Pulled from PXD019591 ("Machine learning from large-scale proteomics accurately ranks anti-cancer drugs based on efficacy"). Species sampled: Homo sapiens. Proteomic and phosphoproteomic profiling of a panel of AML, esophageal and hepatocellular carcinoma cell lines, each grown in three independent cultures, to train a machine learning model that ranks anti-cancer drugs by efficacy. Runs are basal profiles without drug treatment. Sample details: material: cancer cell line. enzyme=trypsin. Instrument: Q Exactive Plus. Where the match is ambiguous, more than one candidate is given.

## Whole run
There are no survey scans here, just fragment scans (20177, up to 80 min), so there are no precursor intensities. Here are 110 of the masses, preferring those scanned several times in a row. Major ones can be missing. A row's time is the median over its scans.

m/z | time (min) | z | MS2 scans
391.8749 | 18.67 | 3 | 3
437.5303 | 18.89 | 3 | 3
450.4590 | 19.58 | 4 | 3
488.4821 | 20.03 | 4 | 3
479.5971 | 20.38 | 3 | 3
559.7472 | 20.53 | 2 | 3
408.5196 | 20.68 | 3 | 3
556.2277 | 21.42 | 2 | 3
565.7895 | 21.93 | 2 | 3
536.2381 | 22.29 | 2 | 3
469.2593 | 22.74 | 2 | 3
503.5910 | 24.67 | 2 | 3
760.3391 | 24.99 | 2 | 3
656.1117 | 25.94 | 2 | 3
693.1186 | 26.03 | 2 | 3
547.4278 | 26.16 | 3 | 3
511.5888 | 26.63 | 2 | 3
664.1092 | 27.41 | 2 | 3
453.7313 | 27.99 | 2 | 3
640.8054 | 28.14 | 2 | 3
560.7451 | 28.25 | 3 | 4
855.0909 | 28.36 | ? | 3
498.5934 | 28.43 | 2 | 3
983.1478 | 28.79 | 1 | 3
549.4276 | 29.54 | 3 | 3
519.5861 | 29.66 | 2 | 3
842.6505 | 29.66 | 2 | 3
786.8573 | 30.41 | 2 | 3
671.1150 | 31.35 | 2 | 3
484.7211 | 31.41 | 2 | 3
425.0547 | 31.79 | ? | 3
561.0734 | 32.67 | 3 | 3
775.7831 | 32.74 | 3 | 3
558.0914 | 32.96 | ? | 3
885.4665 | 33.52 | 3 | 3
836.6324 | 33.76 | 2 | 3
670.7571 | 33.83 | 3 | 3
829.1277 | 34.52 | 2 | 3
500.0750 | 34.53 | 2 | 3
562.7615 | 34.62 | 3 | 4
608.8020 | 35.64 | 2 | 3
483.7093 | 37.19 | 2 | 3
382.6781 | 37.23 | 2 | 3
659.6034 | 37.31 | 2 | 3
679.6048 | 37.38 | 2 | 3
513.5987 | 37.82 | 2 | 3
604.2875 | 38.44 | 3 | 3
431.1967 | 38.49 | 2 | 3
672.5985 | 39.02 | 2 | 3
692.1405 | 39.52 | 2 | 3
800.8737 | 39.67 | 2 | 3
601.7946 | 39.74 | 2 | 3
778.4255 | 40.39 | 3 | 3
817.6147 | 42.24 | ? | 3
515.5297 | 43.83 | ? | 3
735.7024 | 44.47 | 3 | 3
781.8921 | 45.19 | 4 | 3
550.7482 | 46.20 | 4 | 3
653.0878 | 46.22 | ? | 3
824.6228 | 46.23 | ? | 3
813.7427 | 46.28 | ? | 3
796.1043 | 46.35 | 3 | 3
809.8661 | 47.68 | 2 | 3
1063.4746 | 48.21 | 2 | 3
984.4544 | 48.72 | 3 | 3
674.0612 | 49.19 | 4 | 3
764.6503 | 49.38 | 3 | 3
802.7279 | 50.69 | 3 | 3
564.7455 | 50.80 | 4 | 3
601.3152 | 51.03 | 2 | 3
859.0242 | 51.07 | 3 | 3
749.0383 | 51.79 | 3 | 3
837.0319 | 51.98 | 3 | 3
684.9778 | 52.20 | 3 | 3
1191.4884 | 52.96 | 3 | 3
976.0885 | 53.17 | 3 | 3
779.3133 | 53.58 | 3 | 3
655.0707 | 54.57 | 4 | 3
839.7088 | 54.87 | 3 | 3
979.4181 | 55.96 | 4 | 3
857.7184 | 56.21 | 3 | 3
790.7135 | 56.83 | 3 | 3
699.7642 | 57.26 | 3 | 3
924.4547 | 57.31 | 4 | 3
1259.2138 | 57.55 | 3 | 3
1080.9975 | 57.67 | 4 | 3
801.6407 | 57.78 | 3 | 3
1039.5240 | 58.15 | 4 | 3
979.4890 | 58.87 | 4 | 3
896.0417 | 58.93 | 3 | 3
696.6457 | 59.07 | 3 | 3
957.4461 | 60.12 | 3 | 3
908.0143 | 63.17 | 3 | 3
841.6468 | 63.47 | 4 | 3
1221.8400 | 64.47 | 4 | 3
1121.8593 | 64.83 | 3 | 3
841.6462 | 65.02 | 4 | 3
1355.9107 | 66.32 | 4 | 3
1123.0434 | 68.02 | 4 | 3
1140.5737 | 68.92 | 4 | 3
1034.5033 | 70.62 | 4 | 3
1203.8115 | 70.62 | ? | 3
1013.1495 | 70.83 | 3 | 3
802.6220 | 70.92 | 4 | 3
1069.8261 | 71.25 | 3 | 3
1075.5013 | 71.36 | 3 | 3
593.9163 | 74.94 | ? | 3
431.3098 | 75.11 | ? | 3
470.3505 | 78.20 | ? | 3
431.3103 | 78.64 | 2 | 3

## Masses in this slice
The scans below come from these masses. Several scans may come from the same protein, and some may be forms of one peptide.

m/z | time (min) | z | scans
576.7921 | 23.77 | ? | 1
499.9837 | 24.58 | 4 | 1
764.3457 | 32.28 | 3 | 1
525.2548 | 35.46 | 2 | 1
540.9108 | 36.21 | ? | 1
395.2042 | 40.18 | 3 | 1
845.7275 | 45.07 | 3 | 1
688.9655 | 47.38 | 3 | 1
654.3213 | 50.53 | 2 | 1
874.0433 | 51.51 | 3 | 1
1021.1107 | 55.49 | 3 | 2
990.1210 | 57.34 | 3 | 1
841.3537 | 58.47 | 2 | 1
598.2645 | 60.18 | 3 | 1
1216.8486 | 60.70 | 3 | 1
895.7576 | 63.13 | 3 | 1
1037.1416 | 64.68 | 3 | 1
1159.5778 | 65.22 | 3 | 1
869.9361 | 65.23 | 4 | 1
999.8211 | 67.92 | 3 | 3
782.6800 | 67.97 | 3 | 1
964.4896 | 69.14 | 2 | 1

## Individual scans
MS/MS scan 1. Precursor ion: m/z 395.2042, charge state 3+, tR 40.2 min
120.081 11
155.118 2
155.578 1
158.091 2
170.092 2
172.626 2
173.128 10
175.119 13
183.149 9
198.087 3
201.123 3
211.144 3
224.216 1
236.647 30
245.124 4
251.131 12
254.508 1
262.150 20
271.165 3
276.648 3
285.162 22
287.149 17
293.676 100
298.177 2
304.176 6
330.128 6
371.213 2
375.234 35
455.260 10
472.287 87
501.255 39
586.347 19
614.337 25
Proposed peptide: FRQS[+79.9663]LPLSR (99%)
Matched peaks: 175.12 (y1) | 262.15 (y2) | 375.23 (y3) | 472.29 (y4) | 236.65 (y4^2) | 304.18 (b2) | 158.09 (y1-NH3) | 245.12 (y2-NH3) | 455.26 (y4-NH3) | 287.15 (b2-NH3) | 501.26 (b4-H3PO4) | 251.13 (b4-H3PO4^2) | 614.34 (b5-H3PO4) | 173.13 (internal-LS-CO) | 183.15 (internal-LP-CO) | 201.12 (internal-LS) | 211.14 (internal-LP) | 298.18 (internal-PLS) | 120.08 (imm F)

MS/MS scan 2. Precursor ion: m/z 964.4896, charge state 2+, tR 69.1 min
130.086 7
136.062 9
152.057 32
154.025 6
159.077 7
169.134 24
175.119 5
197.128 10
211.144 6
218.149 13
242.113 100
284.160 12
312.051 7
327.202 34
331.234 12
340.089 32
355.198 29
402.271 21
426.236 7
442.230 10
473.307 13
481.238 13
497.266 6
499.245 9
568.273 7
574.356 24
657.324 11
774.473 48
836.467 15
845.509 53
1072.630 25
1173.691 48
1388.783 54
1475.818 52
Proposed peptide: SAT[+79.9663]LSGSATNLASLTAALAK (90%); or S[+79.9663]ATLSGSATNLASLTAALAK (5%)
Matched peaks (best match): 218.15 (y2) | 331.23 (y3) | 402.27 (y4) | 473.31 (y5) | 574.36 (y6) | 774.47 (y8) | 845.51 (y9) | 1072.63 (y11) | 1173.69 (y12) | 1388.78 (y15) | 1475.82 (y16) | 159.08 (b2) | 340.09 (b3) | 130.09 (y1-NH3) | 836.47 (y18-H3PO4^2) | 242.11 (b3-H3PO4) | 355.20 (b4-H3PO4) | 442.23 (b5-H3PO4) | 499.25 (b6-H3PO4) | 657.32 (b8-H3PO4) | 327.20 (internal-AALA)

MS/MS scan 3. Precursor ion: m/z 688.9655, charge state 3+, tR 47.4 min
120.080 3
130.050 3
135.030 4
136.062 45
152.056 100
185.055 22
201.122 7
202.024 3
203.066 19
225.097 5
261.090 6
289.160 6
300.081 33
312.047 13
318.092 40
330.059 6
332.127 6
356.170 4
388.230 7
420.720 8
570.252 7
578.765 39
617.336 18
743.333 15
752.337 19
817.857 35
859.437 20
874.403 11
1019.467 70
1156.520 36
Proposed peptide: DSDLMEAFHC[+57.0215]NQTQVNR (99%)
Matched peaks: 289.16 (y2) | 388.23 (y3) | 617.34 (y5) | 859.44 (y7) | 1019.47 (y8) | 1156.52 (y9) | 578.77 (y9^2) | 752.34 (y12^2) | 817.86 (y13^2) | 874.40 (y14^2) | 203.07 (b2) | 318.09 (b3) | 570.25 (y9-NH3^2) | 743.33 (y12-H2O^2) | 185.06 (b2-H2O) | 300.08 (b3-H2O) | 261.09 (internal-ME) | 332.13 (internal-MEA) | 356.17 (internal-AFH) | 120.08 (imm F)

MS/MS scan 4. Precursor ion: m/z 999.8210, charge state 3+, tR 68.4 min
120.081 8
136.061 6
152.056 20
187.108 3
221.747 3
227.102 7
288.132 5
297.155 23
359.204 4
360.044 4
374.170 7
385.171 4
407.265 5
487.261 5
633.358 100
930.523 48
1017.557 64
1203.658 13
Proposed peptide: VSES[+79.9663]PSPVTTNTPAQFASVSPTVPEFLK (35%); or VSESPS[+79.9663]PVTTNTPAQFASVSPTVPEFLK (20%); or VSESPSPVTTNT[+79.9663]PAQFASVSPTVPEFLK (20%); or VS[+79.9663]ESPSPVTTNTPAQFASVSPTVPEFLK (5%)
Matched peaks (best match): 407.27 (y3) | 633.36 (y5) | 930.52 (y8) | 1017.56 (y9) | 1203.66 (y11) | 187.11 (b2) | 385.17 (b4-H3PO4) | 227.10 (internal-PE) | 297.16 (internal-PAQ) | 374.17 (internal-PEF) | 120.08 (imm F)

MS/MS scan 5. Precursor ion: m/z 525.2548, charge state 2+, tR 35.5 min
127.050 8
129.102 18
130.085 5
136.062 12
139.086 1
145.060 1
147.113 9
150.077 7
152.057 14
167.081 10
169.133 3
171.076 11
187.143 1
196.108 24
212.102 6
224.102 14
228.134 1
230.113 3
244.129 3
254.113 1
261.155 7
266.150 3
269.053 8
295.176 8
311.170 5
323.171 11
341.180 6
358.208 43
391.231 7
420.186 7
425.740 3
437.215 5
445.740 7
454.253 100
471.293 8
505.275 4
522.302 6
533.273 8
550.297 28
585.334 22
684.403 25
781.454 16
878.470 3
Proposed peptide: TS[+79.9663]PVNLPNK (98%)
Matched peaks: 147.11 (y1) | 261.16 (y2) | 358.21 (y3) | 471.29 (y4) | 585.33 (y5) | 684.40 (y6) | 781.45 (y7) | 391.23 (y7^2) | 269.05 (b2) | 129.10 (y1-H2O) | 130.09 (y1-NH3) | 244.13 (y2-NH3) | 341.18 (y3-NH3) | 425.74 (y8-H3PO4^2) | 171.08 (b2-H3PO4) | 311.17 (internal-PVN)

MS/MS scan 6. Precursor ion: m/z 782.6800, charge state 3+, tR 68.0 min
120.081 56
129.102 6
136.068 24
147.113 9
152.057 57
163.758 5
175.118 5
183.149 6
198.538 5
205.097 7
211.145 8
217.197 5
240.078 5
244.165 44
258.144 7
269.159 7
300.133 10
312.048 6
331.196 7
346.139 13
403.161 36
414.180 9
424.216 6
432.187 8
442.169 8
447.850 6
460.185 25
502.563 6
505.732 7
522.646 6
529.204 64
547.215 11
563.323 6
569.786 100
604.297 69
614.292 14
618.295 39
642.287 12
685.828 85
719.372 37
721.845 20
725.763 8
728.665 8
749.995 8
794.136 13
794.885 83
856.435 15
Proposed peptide: [-17.0265]-QSFGGSLFAYS[+79.9663]PGGAHGMLSSPK (99%)
Matched peaks: 147.11 (y1) | 244.17 (y2) | 331.20 (y3) | 719.37 (y7) | 856.44 (y8) | 569.79 (y12^2) | 346.14 (b3) | 403.16 (b4) | 460.19 (b5) | 547.22 (b6) | 129.10 (y1-H2O) | 604.30 (y13-H3PO4^2) | 685.83 (y14-H3PO4^2) | 794.89 (y16-H3PO4^2) | 442.17 (b5-H2O) | 529.20 (b6-H2O) | 642.29 (b7-H2O) | 432.19 (a5) | 205.10 (internal-FG) | 258.14 (internal-GSL) | 120.08 (imm F)

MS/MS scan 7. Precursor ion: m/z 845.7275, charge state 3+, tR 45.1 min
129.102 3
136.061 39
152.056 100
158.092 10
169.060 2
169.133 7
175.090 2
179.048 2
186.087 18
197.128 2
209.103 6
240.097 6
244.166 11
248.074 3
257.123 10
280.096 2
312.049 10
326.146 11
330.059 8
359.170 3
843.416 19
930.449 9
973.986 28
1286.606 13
Proposed peptide: NAASFPLRS[+79.9663]PQPVC[+57.0215]SPAGSEGTPK (90%)
Matched peaks: 244.17 (y2) | 843.42 (y9) | 930.45 (y10) | 1286.61 (y13) | 186.09 (b2) | 257.12 (b3) | 129.10 (y1-H2O) | 973.99 (y19-H3PO4^2) | 169.06 (b2-NH3) | 240.10 (b3-NH3) | 326.15 (b4-H2O) | 158.09 (a2) | 169.13 (internal-PV-CO) | 197.13 (internal-PV)

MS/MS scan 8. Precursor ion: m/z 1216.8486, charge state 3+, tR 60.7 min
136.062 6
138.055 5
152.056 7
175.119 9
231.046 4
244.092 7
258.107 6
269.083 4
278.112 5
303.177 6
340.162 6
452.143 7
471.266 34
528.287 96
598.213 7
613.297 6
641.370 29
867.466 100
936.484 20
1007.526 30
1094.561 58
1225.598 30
Proposed peptide: GAEQDNPNQYSWGENYAGSSGLMSAS[+79.9663]PELGPAQR (90%)
Matched peaks: 175.12 (y1) | 303.18 (y2) | 471.27 (y4) | 528.29 (y5) | 641.37 (y6) | 867.47 (y8) | 258.11 (b3) | 936.48 (y9-H3PO4) | 1007.53 (y10-H3PO4) | 1094.56 (y11-H3PO4) | 1225.60 (y12-H3PO4) | 613.30 (y12-H3PO4^2) | 598.21 (b6-NH3) | 244.09 (internal-QD) | 278.11 (internal-NY) | 340.16 (internal-PNQ)

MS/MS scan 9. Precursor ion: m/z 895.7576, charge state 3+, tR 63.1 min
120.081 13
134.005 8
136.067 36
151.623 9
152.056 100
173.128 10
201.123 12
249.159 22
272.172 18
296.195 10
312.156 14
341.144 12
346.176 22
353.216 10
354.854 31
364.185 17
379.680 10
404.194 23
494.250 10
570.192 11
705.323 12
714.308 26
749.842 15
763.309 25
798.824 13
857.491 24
Proposed peptide: LYSLLGIDLTAPSNNSSPRDS[+79.9663]PC[+57.0215]K (25%); or LYSLLGIDLTAPSNNSS[+79.9663]PRDSPC[+57.0215]K (20%); or LYSLLGIDLTAPS[+79.9663]NNSSPRDSPC[+57.0215]K (5%); or LYSLLGIDLTAPSNNS[+79.9663]SPRDSPC[+57.0215]K (5%)
Matched peaks (best match): 404.19 (y3) | 763.31 (y13^2) | 798.82 (y14^2) | 364.19 (b3) | 714.31 (y13-H3PO4^2) | 749.84 (y14-H3PO4^2) | 346.18 (b3-H2O) | 857.49 (b8-H2O) | 249.16 (a2)

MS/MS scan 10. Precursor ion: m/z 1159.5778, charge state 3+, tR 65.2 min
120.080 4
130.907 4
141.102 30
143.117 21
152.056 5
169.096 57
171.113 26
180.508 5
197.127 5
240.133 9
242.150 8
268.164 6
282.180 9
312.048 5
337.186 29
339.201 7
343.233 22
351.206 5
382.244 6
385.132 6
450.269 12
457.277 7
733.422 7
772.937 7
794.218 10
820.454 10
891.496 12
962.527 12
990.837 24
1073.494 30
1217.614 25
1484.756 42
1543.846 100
Proposed peptide: GIAPAPALSVS[+79.9663]PQNNHSPDPGLSNLAASYLNPVK (40%); or GIAPAPALSVSPQNNHS[+79.9663]PDPGLSNLAASYLNPVK (35%); or GIAPAPALS[+79.9663]VSPQNNHSPDPGLSNLAASYLNPVK (10%)
Matched peaks (best match): 343.23 (y3) | 457.28 (y4) | 733.42 (y6) | 820.45 (y7) | 891.50 (y8) | 962.53 (y9) | 1543.85 (y15) | 171.11 (b2) | 242.15 (b3) | 339.20 (b4) | 143.12 (a2) | 141.10 (internal-AP-CO) | 169.10 (internal-AP) | 197.13 (internal-PV) | 240.13 (internal-APA) | 268.16 (internal-PGL) | 282.18 (internal-IAP) | 337.19 (internal-APAP) | 450.27 (internal-PAPAL)

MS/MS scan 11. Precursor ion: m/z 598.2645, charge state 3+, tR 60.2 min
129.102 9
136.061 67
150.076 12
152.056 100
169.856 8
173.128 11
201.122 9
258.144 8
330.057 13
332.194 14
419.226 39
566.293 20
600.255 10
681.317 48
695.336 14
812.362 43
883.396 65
Proposed peptide: SIS[+79.9663]ENSLVAMDFSGQK (50%); or SISENS[+79.9663]LVAMDFSGQK (40%); or S[+79.9663]ISENSLVAMDFSGQK (10%)
Matched peaks (best match): 332.19 (y3) | 419.23 (y4) | 566.29 (y5) | 681.32 (y6) | 812.36 (y7) | 883.40 (y8) | 201.12 (b2) | 129.10 (y1-H2O) | 258.14 (y2-NH3) | 600.26 (b6-H3PO4) | 173.13 (a2)

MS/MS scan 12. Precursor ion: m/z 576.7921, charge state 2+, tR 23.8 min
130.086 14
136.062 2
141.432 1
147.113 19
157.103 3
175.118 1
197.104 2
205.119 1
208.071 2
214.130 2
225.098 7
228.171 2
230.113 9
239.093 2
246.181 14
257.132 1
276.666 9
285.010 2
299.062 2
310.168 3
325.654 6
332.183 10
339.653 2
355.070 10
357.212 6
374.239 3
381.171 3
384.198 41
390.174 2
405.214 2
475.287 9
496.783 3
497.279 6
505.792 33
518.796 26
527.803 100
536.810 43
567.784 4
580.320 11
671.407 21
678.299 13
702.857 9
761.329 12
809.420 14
Proposed peptide: RGTS[+79.9663]PVTQVK (90%); or RGT[+79.9663]SPVTQVK (10%)
Matched peaks (best match): 147.11 (y1) | 246.18 (y2) | 374.24 (y3) | 475.29 (y4) | 671.41 (y6) | 214.13 (b2) | 678.30 (b6) | 339.65 (b6^2) | 390.17 (b7^2) | 130.09 (y1-NH3) | 228.17 (y2-H2O) | 357.21 (y3-NH3) | 197.10 (b2-NH3) | 384.20 (b4-H3PO4) | 580.32 (b6-H3PO4) | 761.33 (b7-H2O) | 381.17 (b7-H2O^2) | 809.42 (b8-H3PO4) | 405.21 (b8-H3PO4^2) | 527.80 (prec-H3PO4^2) | 567.78 (prec-H2O^2) | 230.11 (internal-TQ)

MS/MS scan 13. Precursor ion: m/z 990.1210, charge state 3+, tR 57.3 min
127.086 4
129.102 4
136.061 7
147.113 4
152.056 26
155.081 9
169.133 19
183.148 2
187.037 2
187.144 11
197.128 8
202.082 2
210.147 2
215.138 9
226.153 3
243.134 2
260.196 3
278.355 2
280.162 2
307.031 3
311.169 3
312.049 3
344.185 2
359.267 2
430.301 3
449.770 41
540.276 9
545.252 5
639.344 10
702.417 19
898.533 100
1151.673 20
Proposed peptide: TLENSPIS[+79.9663]SC[+57.0215]DTSDTEGPVPVNSAAVLK (25%); or TLENSPISSC[+57.0215]DTS[+79.9663]DTEGPVPVNSAAVLK (20%); or TLENSPISS[+79.9663]C[+57.0215]DTSDTEGPVPVNSAAVLK (20%); or TLENSPISSC[+57.0215]DT[+79.9663]SDTEGPVPVNSAAVLK (10%)
Matched peaks (best match): 147.11 (y1) | 260.20 (y2) | 359.27 (y3) | 430.30 (y4) | 702.42 (y7) | 898.53 (y9) | 449.77 (y9^2) | 1151.67 (y12) | 215.14 (b2) | 344.19 (b3) | 545.25 (b5) | 129.10 (y1-H2O) | 197.13 (b2-H2O) | 187.14 (a2) | 127.09 (internal-GP-CO) | 155.08 (internal-GP) | 202.08 (internal-NS) | 243.13 (internal-LE) | 311.17 (internal-PVN) | 540.28 (internal-PVNSAA)

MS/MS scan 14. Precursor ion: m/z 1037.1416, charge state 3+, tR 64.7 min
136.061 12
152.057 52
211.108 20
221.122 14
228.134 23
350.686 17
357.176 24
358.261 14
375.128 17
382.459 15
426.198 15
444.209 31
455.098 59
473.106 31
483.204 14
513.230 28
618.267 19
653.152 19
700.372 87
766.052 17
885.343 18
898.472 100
Proposed peptide: [+42.0106]-SVQSSSGSLEGPPSWSQLSTS[+79.9663]PTPGSAAAAR (30%); or [+42.0106]-SVQSSSGSLEGPPSWSQLS[+79.9663]TSPTPGSAAAAR (15%)
Matched peaks (best match): 700.37 (y8) | 350.69 (y8^2) | 898.47 (y10) | 357.18 (b3) | 444.21 (b4) | 618.27 (b6) | 211.11 (b2-H2O) | 426.20 (b4-H2O) | 513.23 (b5-H2O) | 228.13 (internal-VQ)

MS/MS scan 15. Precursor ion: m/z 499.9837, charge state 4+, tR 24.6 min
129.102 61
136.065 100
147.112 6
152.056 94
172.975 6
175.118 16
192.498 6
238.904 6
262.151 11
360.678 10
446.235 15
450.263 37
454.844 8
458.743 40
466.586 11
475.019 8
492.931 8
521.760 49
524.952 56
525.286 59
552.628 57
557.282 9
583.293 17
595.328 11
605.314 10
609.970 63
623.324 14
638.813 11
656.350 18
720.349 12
Proposed peptide: AGGRPPSYAGS[+79.9663]PVHHAAER (90%)
Matched peaks: 175.12 (y1) | 446.24 (y4) | 583.29 (y5) | 720.35 (y6) | 360.68 (y6^2) | 458.74 (y8^2) | 623.32 (b7) | 521.76 (y10-H3PO4^2) | 557.28 (y11-H3PO4^2) | 638.81 (y12-H3PO4^2) | 605.31 (b7-H2O) | 595.33 (a7)

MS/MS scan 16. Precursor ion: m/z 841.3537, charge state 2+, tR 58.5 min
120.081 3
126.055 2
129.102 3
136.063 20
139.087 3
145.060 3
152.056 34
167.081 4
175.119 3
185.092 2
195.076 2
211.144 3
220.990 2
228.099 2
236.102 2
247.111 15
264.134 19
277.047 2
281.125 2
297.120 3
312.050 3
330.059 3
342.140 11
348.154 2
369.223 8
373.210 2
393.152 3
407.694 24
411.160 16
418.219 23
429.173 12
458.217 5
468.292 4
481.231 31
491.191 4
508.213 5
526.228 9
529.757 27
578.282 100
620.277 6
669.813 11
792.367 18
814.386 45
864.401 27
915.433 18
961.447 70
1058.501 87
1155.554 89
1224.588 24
Proposed peptide: SGTNS[+79.9663]PPPPFSDWGR (99%)
Matched peaks: 175.12 (y1) | 418.22 (y3) | 620.28 (y5) | 864.40 (y7) | 961.45 (y8) | 481.23 (y8^2) | 1058.50 (y9) | 529.76 (y9^2) | 1155.55 (y10) | 578.28 (y10^2) | 145.06 (b2) | 1224.59 (y11-H3PO4) | 669.81 (y12-H3PO4^2) | 228.10 (b3-H2O) | 342.14 (b4-H2O) | 429.17 (b5-H3PO4) | 526.23 (b6-H3PO4) | 792.37 (prec-H3PO4^2) | 120.08 (imm F)

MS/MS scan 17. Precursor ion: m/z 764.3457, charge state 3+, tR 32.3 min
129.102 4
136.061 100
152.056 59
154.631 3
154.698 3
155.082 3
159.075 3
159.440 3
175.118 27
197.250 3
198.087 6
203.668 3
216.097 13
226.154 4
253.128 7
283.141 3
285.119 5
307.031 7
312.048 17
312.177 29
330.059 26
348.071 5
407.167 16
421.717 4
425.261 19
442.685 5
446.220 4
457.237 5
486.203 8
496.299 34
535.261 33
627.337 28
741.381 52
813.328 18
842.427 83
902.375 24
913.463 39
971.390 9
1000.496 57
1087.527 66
Proposed peptide: LGTHGS[+79.9663]PTASSQSSATNMAIHR (85%); or LGT[+79.9663]HGSPTASSQSSATNMAIHR (10%)
Matched peaks (best match): 175.12 (y1) | 312.18 (y2) | 425.26 (y3) | 496.30 (y4) | 627.34 (y5) | 741.38 (y6) | 842.43 (y7) | 421.72 (y7^2) | 913.46 (y8) | 457.24 (y8^2) | 1000.50 (y9) | 1087.53 (y10) | 902.38 (b9) | 535.26 (b6-H3PO4) | 813.33 (b8-H2O) | 407.17 (b8-H2O^2) | 442.69 (b9-H2O^2) | 971.39 (b10-H2O) | 446.22 (b10-H3PO4^2) | 486.20 (b10-H2O^2) | 159.08 (internal-GT) | 198.09 (internal-SQ-H2O) | 216.10 (internal-SQ)

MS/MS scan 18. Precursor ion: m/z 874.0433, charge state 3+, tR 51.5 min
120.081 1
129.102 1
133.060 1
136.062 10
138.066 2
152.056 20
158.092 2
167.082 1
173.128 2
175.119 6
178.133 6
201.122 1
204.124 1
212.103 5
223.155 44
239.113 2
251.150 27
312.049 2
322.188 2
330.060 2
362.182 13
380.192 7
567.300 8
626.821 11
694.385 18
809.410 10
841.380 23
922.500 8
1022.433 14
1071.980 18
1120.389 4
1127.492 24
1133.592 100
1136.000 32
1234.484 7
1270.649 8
Proposed peptide: no reliable match

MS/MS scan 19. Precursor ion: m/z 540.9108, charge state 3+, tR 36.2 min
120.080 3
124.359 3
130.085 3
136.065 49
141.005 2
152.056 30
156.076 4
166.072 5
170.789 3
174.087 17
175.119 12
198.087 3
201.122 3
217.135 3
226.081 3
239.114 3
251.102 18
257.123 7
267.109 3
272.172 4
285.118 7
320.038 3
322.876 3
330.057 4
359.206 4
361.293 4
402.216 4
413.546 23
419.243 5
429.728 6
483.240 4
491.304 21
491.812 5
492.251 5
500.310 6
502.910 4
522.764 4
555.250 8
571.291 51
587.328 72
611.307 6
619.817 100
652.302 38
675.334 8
Proposed peptide: S[+79.9663]SQPPADRDPAPFR (50%); or SS[+79.9663]QPPADRDPAPFR (45%)
Matched peaks (best match): 175.12 (y1) | 419.24 (y3) | 587.33 (y5) | 429.73 (y7^2) | 522.76 (y9^2) | 571.29 (y10^2) | 619.82 (y11^2) | 413.55 (y11^3) | 402.22 (y3-NH3) | 611.31 (y11-NH3^2) | 675.33 (y12-NH3^2) | 285.12 (b3-H3PO4) | 555.25 (internal-PADRD) | 652.30 (internal-PPADRD) | 120.08 (imm F)

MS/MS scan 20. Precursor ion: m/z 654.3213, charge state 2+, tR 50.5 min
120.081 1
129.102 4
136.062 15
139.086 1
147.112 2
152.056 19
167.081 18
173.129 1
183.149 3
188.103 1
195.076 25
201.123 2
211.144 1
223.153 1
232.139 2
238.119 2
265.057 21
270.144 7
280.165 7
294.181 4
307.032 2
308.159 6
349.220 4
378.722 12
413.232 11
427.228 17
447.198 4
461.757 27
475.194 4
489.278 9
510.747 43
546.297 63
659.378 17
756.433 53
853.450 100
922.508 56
Proposed peptide: SSIPS[+79.9663]PIGGSLGR (99%)
Matched peaks: 232.14 (y2) | 489.28 (y5) | 546.30 (y6) | 659.38 (y7) | 756.43 (y8) | 378.72 (y8^2) | 510.75 (y10^2) | 413.23 (y9-H3PO4^2) | 922.51 (y10-H3PO4) | 461.76 (y10-H3PO4^2) | 270.14 (b3-H2O) | 173.13 (internal-SI-CO) | 183.15 (internal-IP-CO) | 201.12 (internal-SI) | 211.14 (internal-IP) | 265.06 (internal-PS[+79.9663]) | 475.19 (internal-IPS[+79.9663]P)

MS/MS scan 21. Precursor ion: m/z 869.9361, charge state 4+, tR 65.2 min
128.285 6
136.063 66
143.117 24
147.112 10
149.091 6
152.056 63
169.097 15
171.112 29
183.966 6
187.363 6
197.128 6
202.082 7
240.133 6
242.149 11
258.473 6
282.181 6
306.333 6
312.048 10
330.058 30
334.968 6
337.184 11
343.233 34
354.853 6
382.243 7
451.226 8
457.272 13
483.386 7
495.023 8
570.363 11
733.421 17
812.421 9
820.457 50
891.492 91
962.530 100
Proposed peptide: GIAPAPALSVS[+79.9663]PQNNHSPDPGLSNLAASYLNPVK (40%); or GIAPAPALSVSPQNNHS[+79.9663]PDPGLSNLAASYLNPVK (25%); or GIAPAPALS[+79.9663]VSPQNNHSPDPGLSNLAASYLNPVK (10%); or GIAPAPALSVSPQNNHSPDPGLS[+79.9663]NLAASYLNPVK (10%)
Matched peaks (best match): 147.11 (y1) | 343.23 (y3) | 457.27 (y4) | 570.36 (y5) | 733.42 (y6) | 820.46 (y7) | 891.49 (y8) | 962.53 (y9) | 171.11 (b2) | 242.15 (b3) | 812.42 (b17-H3PO4^2) | 143.12 (a2) | 169.10 (internal-AP) | 197.13 (internal-PV) | 202.08 (internal-SN) | 240.13 (internal-APA) | 282.18 (internal-IAP) | 337.18 (internal-APAP)

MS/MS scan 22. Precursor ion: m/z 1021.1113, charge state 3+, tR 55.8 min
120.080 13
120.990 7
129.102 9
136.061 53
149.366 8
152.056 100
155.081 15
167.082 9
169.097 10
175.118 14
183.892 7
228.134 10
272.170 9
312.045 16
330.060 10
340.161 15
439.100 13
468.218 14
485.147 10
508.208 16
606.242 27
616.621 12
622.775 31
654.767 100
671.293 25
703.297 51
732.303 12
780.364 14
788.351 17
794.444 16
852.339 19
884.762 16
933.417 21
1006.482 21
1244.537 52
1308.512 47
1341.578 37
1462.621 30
Proposed peptide: GAINMGDAFSPAPAGNQGPPPMMGM[+15.9949]NMNNR (30%); or GAINMGDAFSPAPAGNQGPPPMMGMNM[+15.9949]NNR (30%)
Matched peaks (best match): 175.12 (y1) | 852.34 (y7) | 606.24 (y10^2) | 1308.51 (y11) | 654.77 (y11^2) | 703.30 (y12^2) | 1462.62 (y13) | 1244.54 (y11-CH4SO) | 1341.58 (y12-CH4SO) | 671.29 (y12-CH4SO^2) | 340.16 (internal-PAGN) | 468.22 (internal-PAGNQ) | 120.08 (imm F)

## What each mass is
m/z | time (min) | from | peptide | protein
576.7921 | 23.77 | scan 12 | RGTS[+79.9663]PVTQVK (site uncertain) | SOX6
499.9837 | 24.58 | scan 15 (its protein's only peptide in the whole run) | AGGRPPSYAGS[+79.9663]PVHHAAER | SRCIN1 (rests on one peptide)
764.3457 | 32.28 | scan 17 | LGTHGS[+79.9663]PTASSQSSATNMAIHR (site uncertain) | GRB14 (or a close relative)
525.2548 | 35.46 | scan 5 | TS[+79.9663]PVNLPNK | SOX6
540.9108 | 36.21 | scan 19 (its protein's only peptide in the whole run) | S[+79.9663]SQPPADRDPAPFR (site uncertain) | CPSF1 (rests on one peptide)
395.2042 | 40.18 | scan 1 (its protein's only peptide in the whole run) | FRQS[+79.9663]LPLSR | SRCIN1 (rests on one peptide)
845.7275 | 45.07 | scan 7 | NAASFPLRS[+79.9663]PQPVC[+57.0215]SPAGSEGTPK | NIPBL
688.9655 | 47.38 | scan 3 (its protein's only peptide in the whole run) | DSDLMEAFHC[+57.0215]NQTQVNR | RAD1 (rests on one peptide)
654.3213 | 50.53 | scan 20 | SSIPS[+79.9663]PIGGSLGR | SOX6
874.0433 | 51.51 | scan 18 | unlabelled | -
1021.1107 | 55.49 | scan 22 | GAINMGDAFSPAPAGNQGPPPMMGM[+15.9949]NMNNR (only a guess) | PSPC1, if the peptide is right
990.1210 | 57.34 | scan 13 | TLENSPIS[+79.9663]SC[+57.0215]DTSDTEGPVPVNSAAVLK (only a guess) | AFAP1, if the peptide is right
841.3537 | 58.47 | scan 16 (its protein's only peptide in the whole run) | SGTNS[+79.9663]PPPPFSDWGR | FBXO4 (rests on one peptide)
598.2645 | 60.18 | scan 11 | SIS[+79.9663]ENSLVAMDFSGQK (site uncertain) | GRB14 (or a close relative)
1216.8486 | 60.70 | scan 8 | GAEQDNPNQYSWGENYAGSSGLMSAS[+79.9663]PELGPAQR | PANK4
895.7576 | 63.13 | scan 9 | LYSLLGIDLTAPSNNSSPRDS[+79.9663]PC[+57.0215]K (only a guess) | SBNO1, if the peptide is right
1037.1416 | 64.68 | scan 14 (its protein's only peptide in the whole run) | [+42.0106]-SVQSSSGSLEGPPSWSQLSTS[+79.9663]PTPGSAAAAR (only a guess) | TLK1, if the peptide is right (rests on one peptide)
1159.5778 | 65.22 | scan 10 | GIAPAPALSVS[+79.9663]PQNNHSPDPGLSNLAASYLNPVK (site uncertain) | KIF13B
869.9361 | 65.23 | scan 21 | GIAPAPALSVS[+79.9663]PQNNHSPDPGLSNLAASYLNPVK (site uncertain) | KIF13B
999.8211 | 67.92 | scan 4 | VSES[+79.9663]PSPVTTNTPAQFASVSPTVPEFLK (site uncertain) | MRTFB
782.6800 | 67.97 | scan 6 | [-17.0265]-QSFGGSLFAYS[+79.9663]PGGAHGMLSSPK | ARID3A
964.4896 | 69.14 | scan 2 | SAT[+79.9663]LSGSATNLASLTAALAK (site uncertain) | KIF13B

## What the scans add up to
- Scans 1 and 15: 2 peptides of SRC kinase signaling inhibitor 1 (SRCIN1, Q9C0H9). These scans cover residues 162-170 and 333-351 of its 1183 residues.
- Scans 2, 10 and 21: 2 peptides of Kinesin-like protein KIF13B (KIF13B, Q9NQT8). These scans cover residues 1422-1455 and 1791-1810 of its 1826 residues.
- Scans 5, 12 and 20: 3 peptides of Transcription factor SOX-6 (SOX6, P35712). These scans cover residues 408-417 and 453-474 of its 828 residues.
- Scans 11 and 17: 2 peptides of Isoform 2 of Growth factor receptor-bound protein 14 (GRB14, Q14449-2). These scans cover residues 283-298 and 327-348 of its 453 residues. Each could also come from a close relative.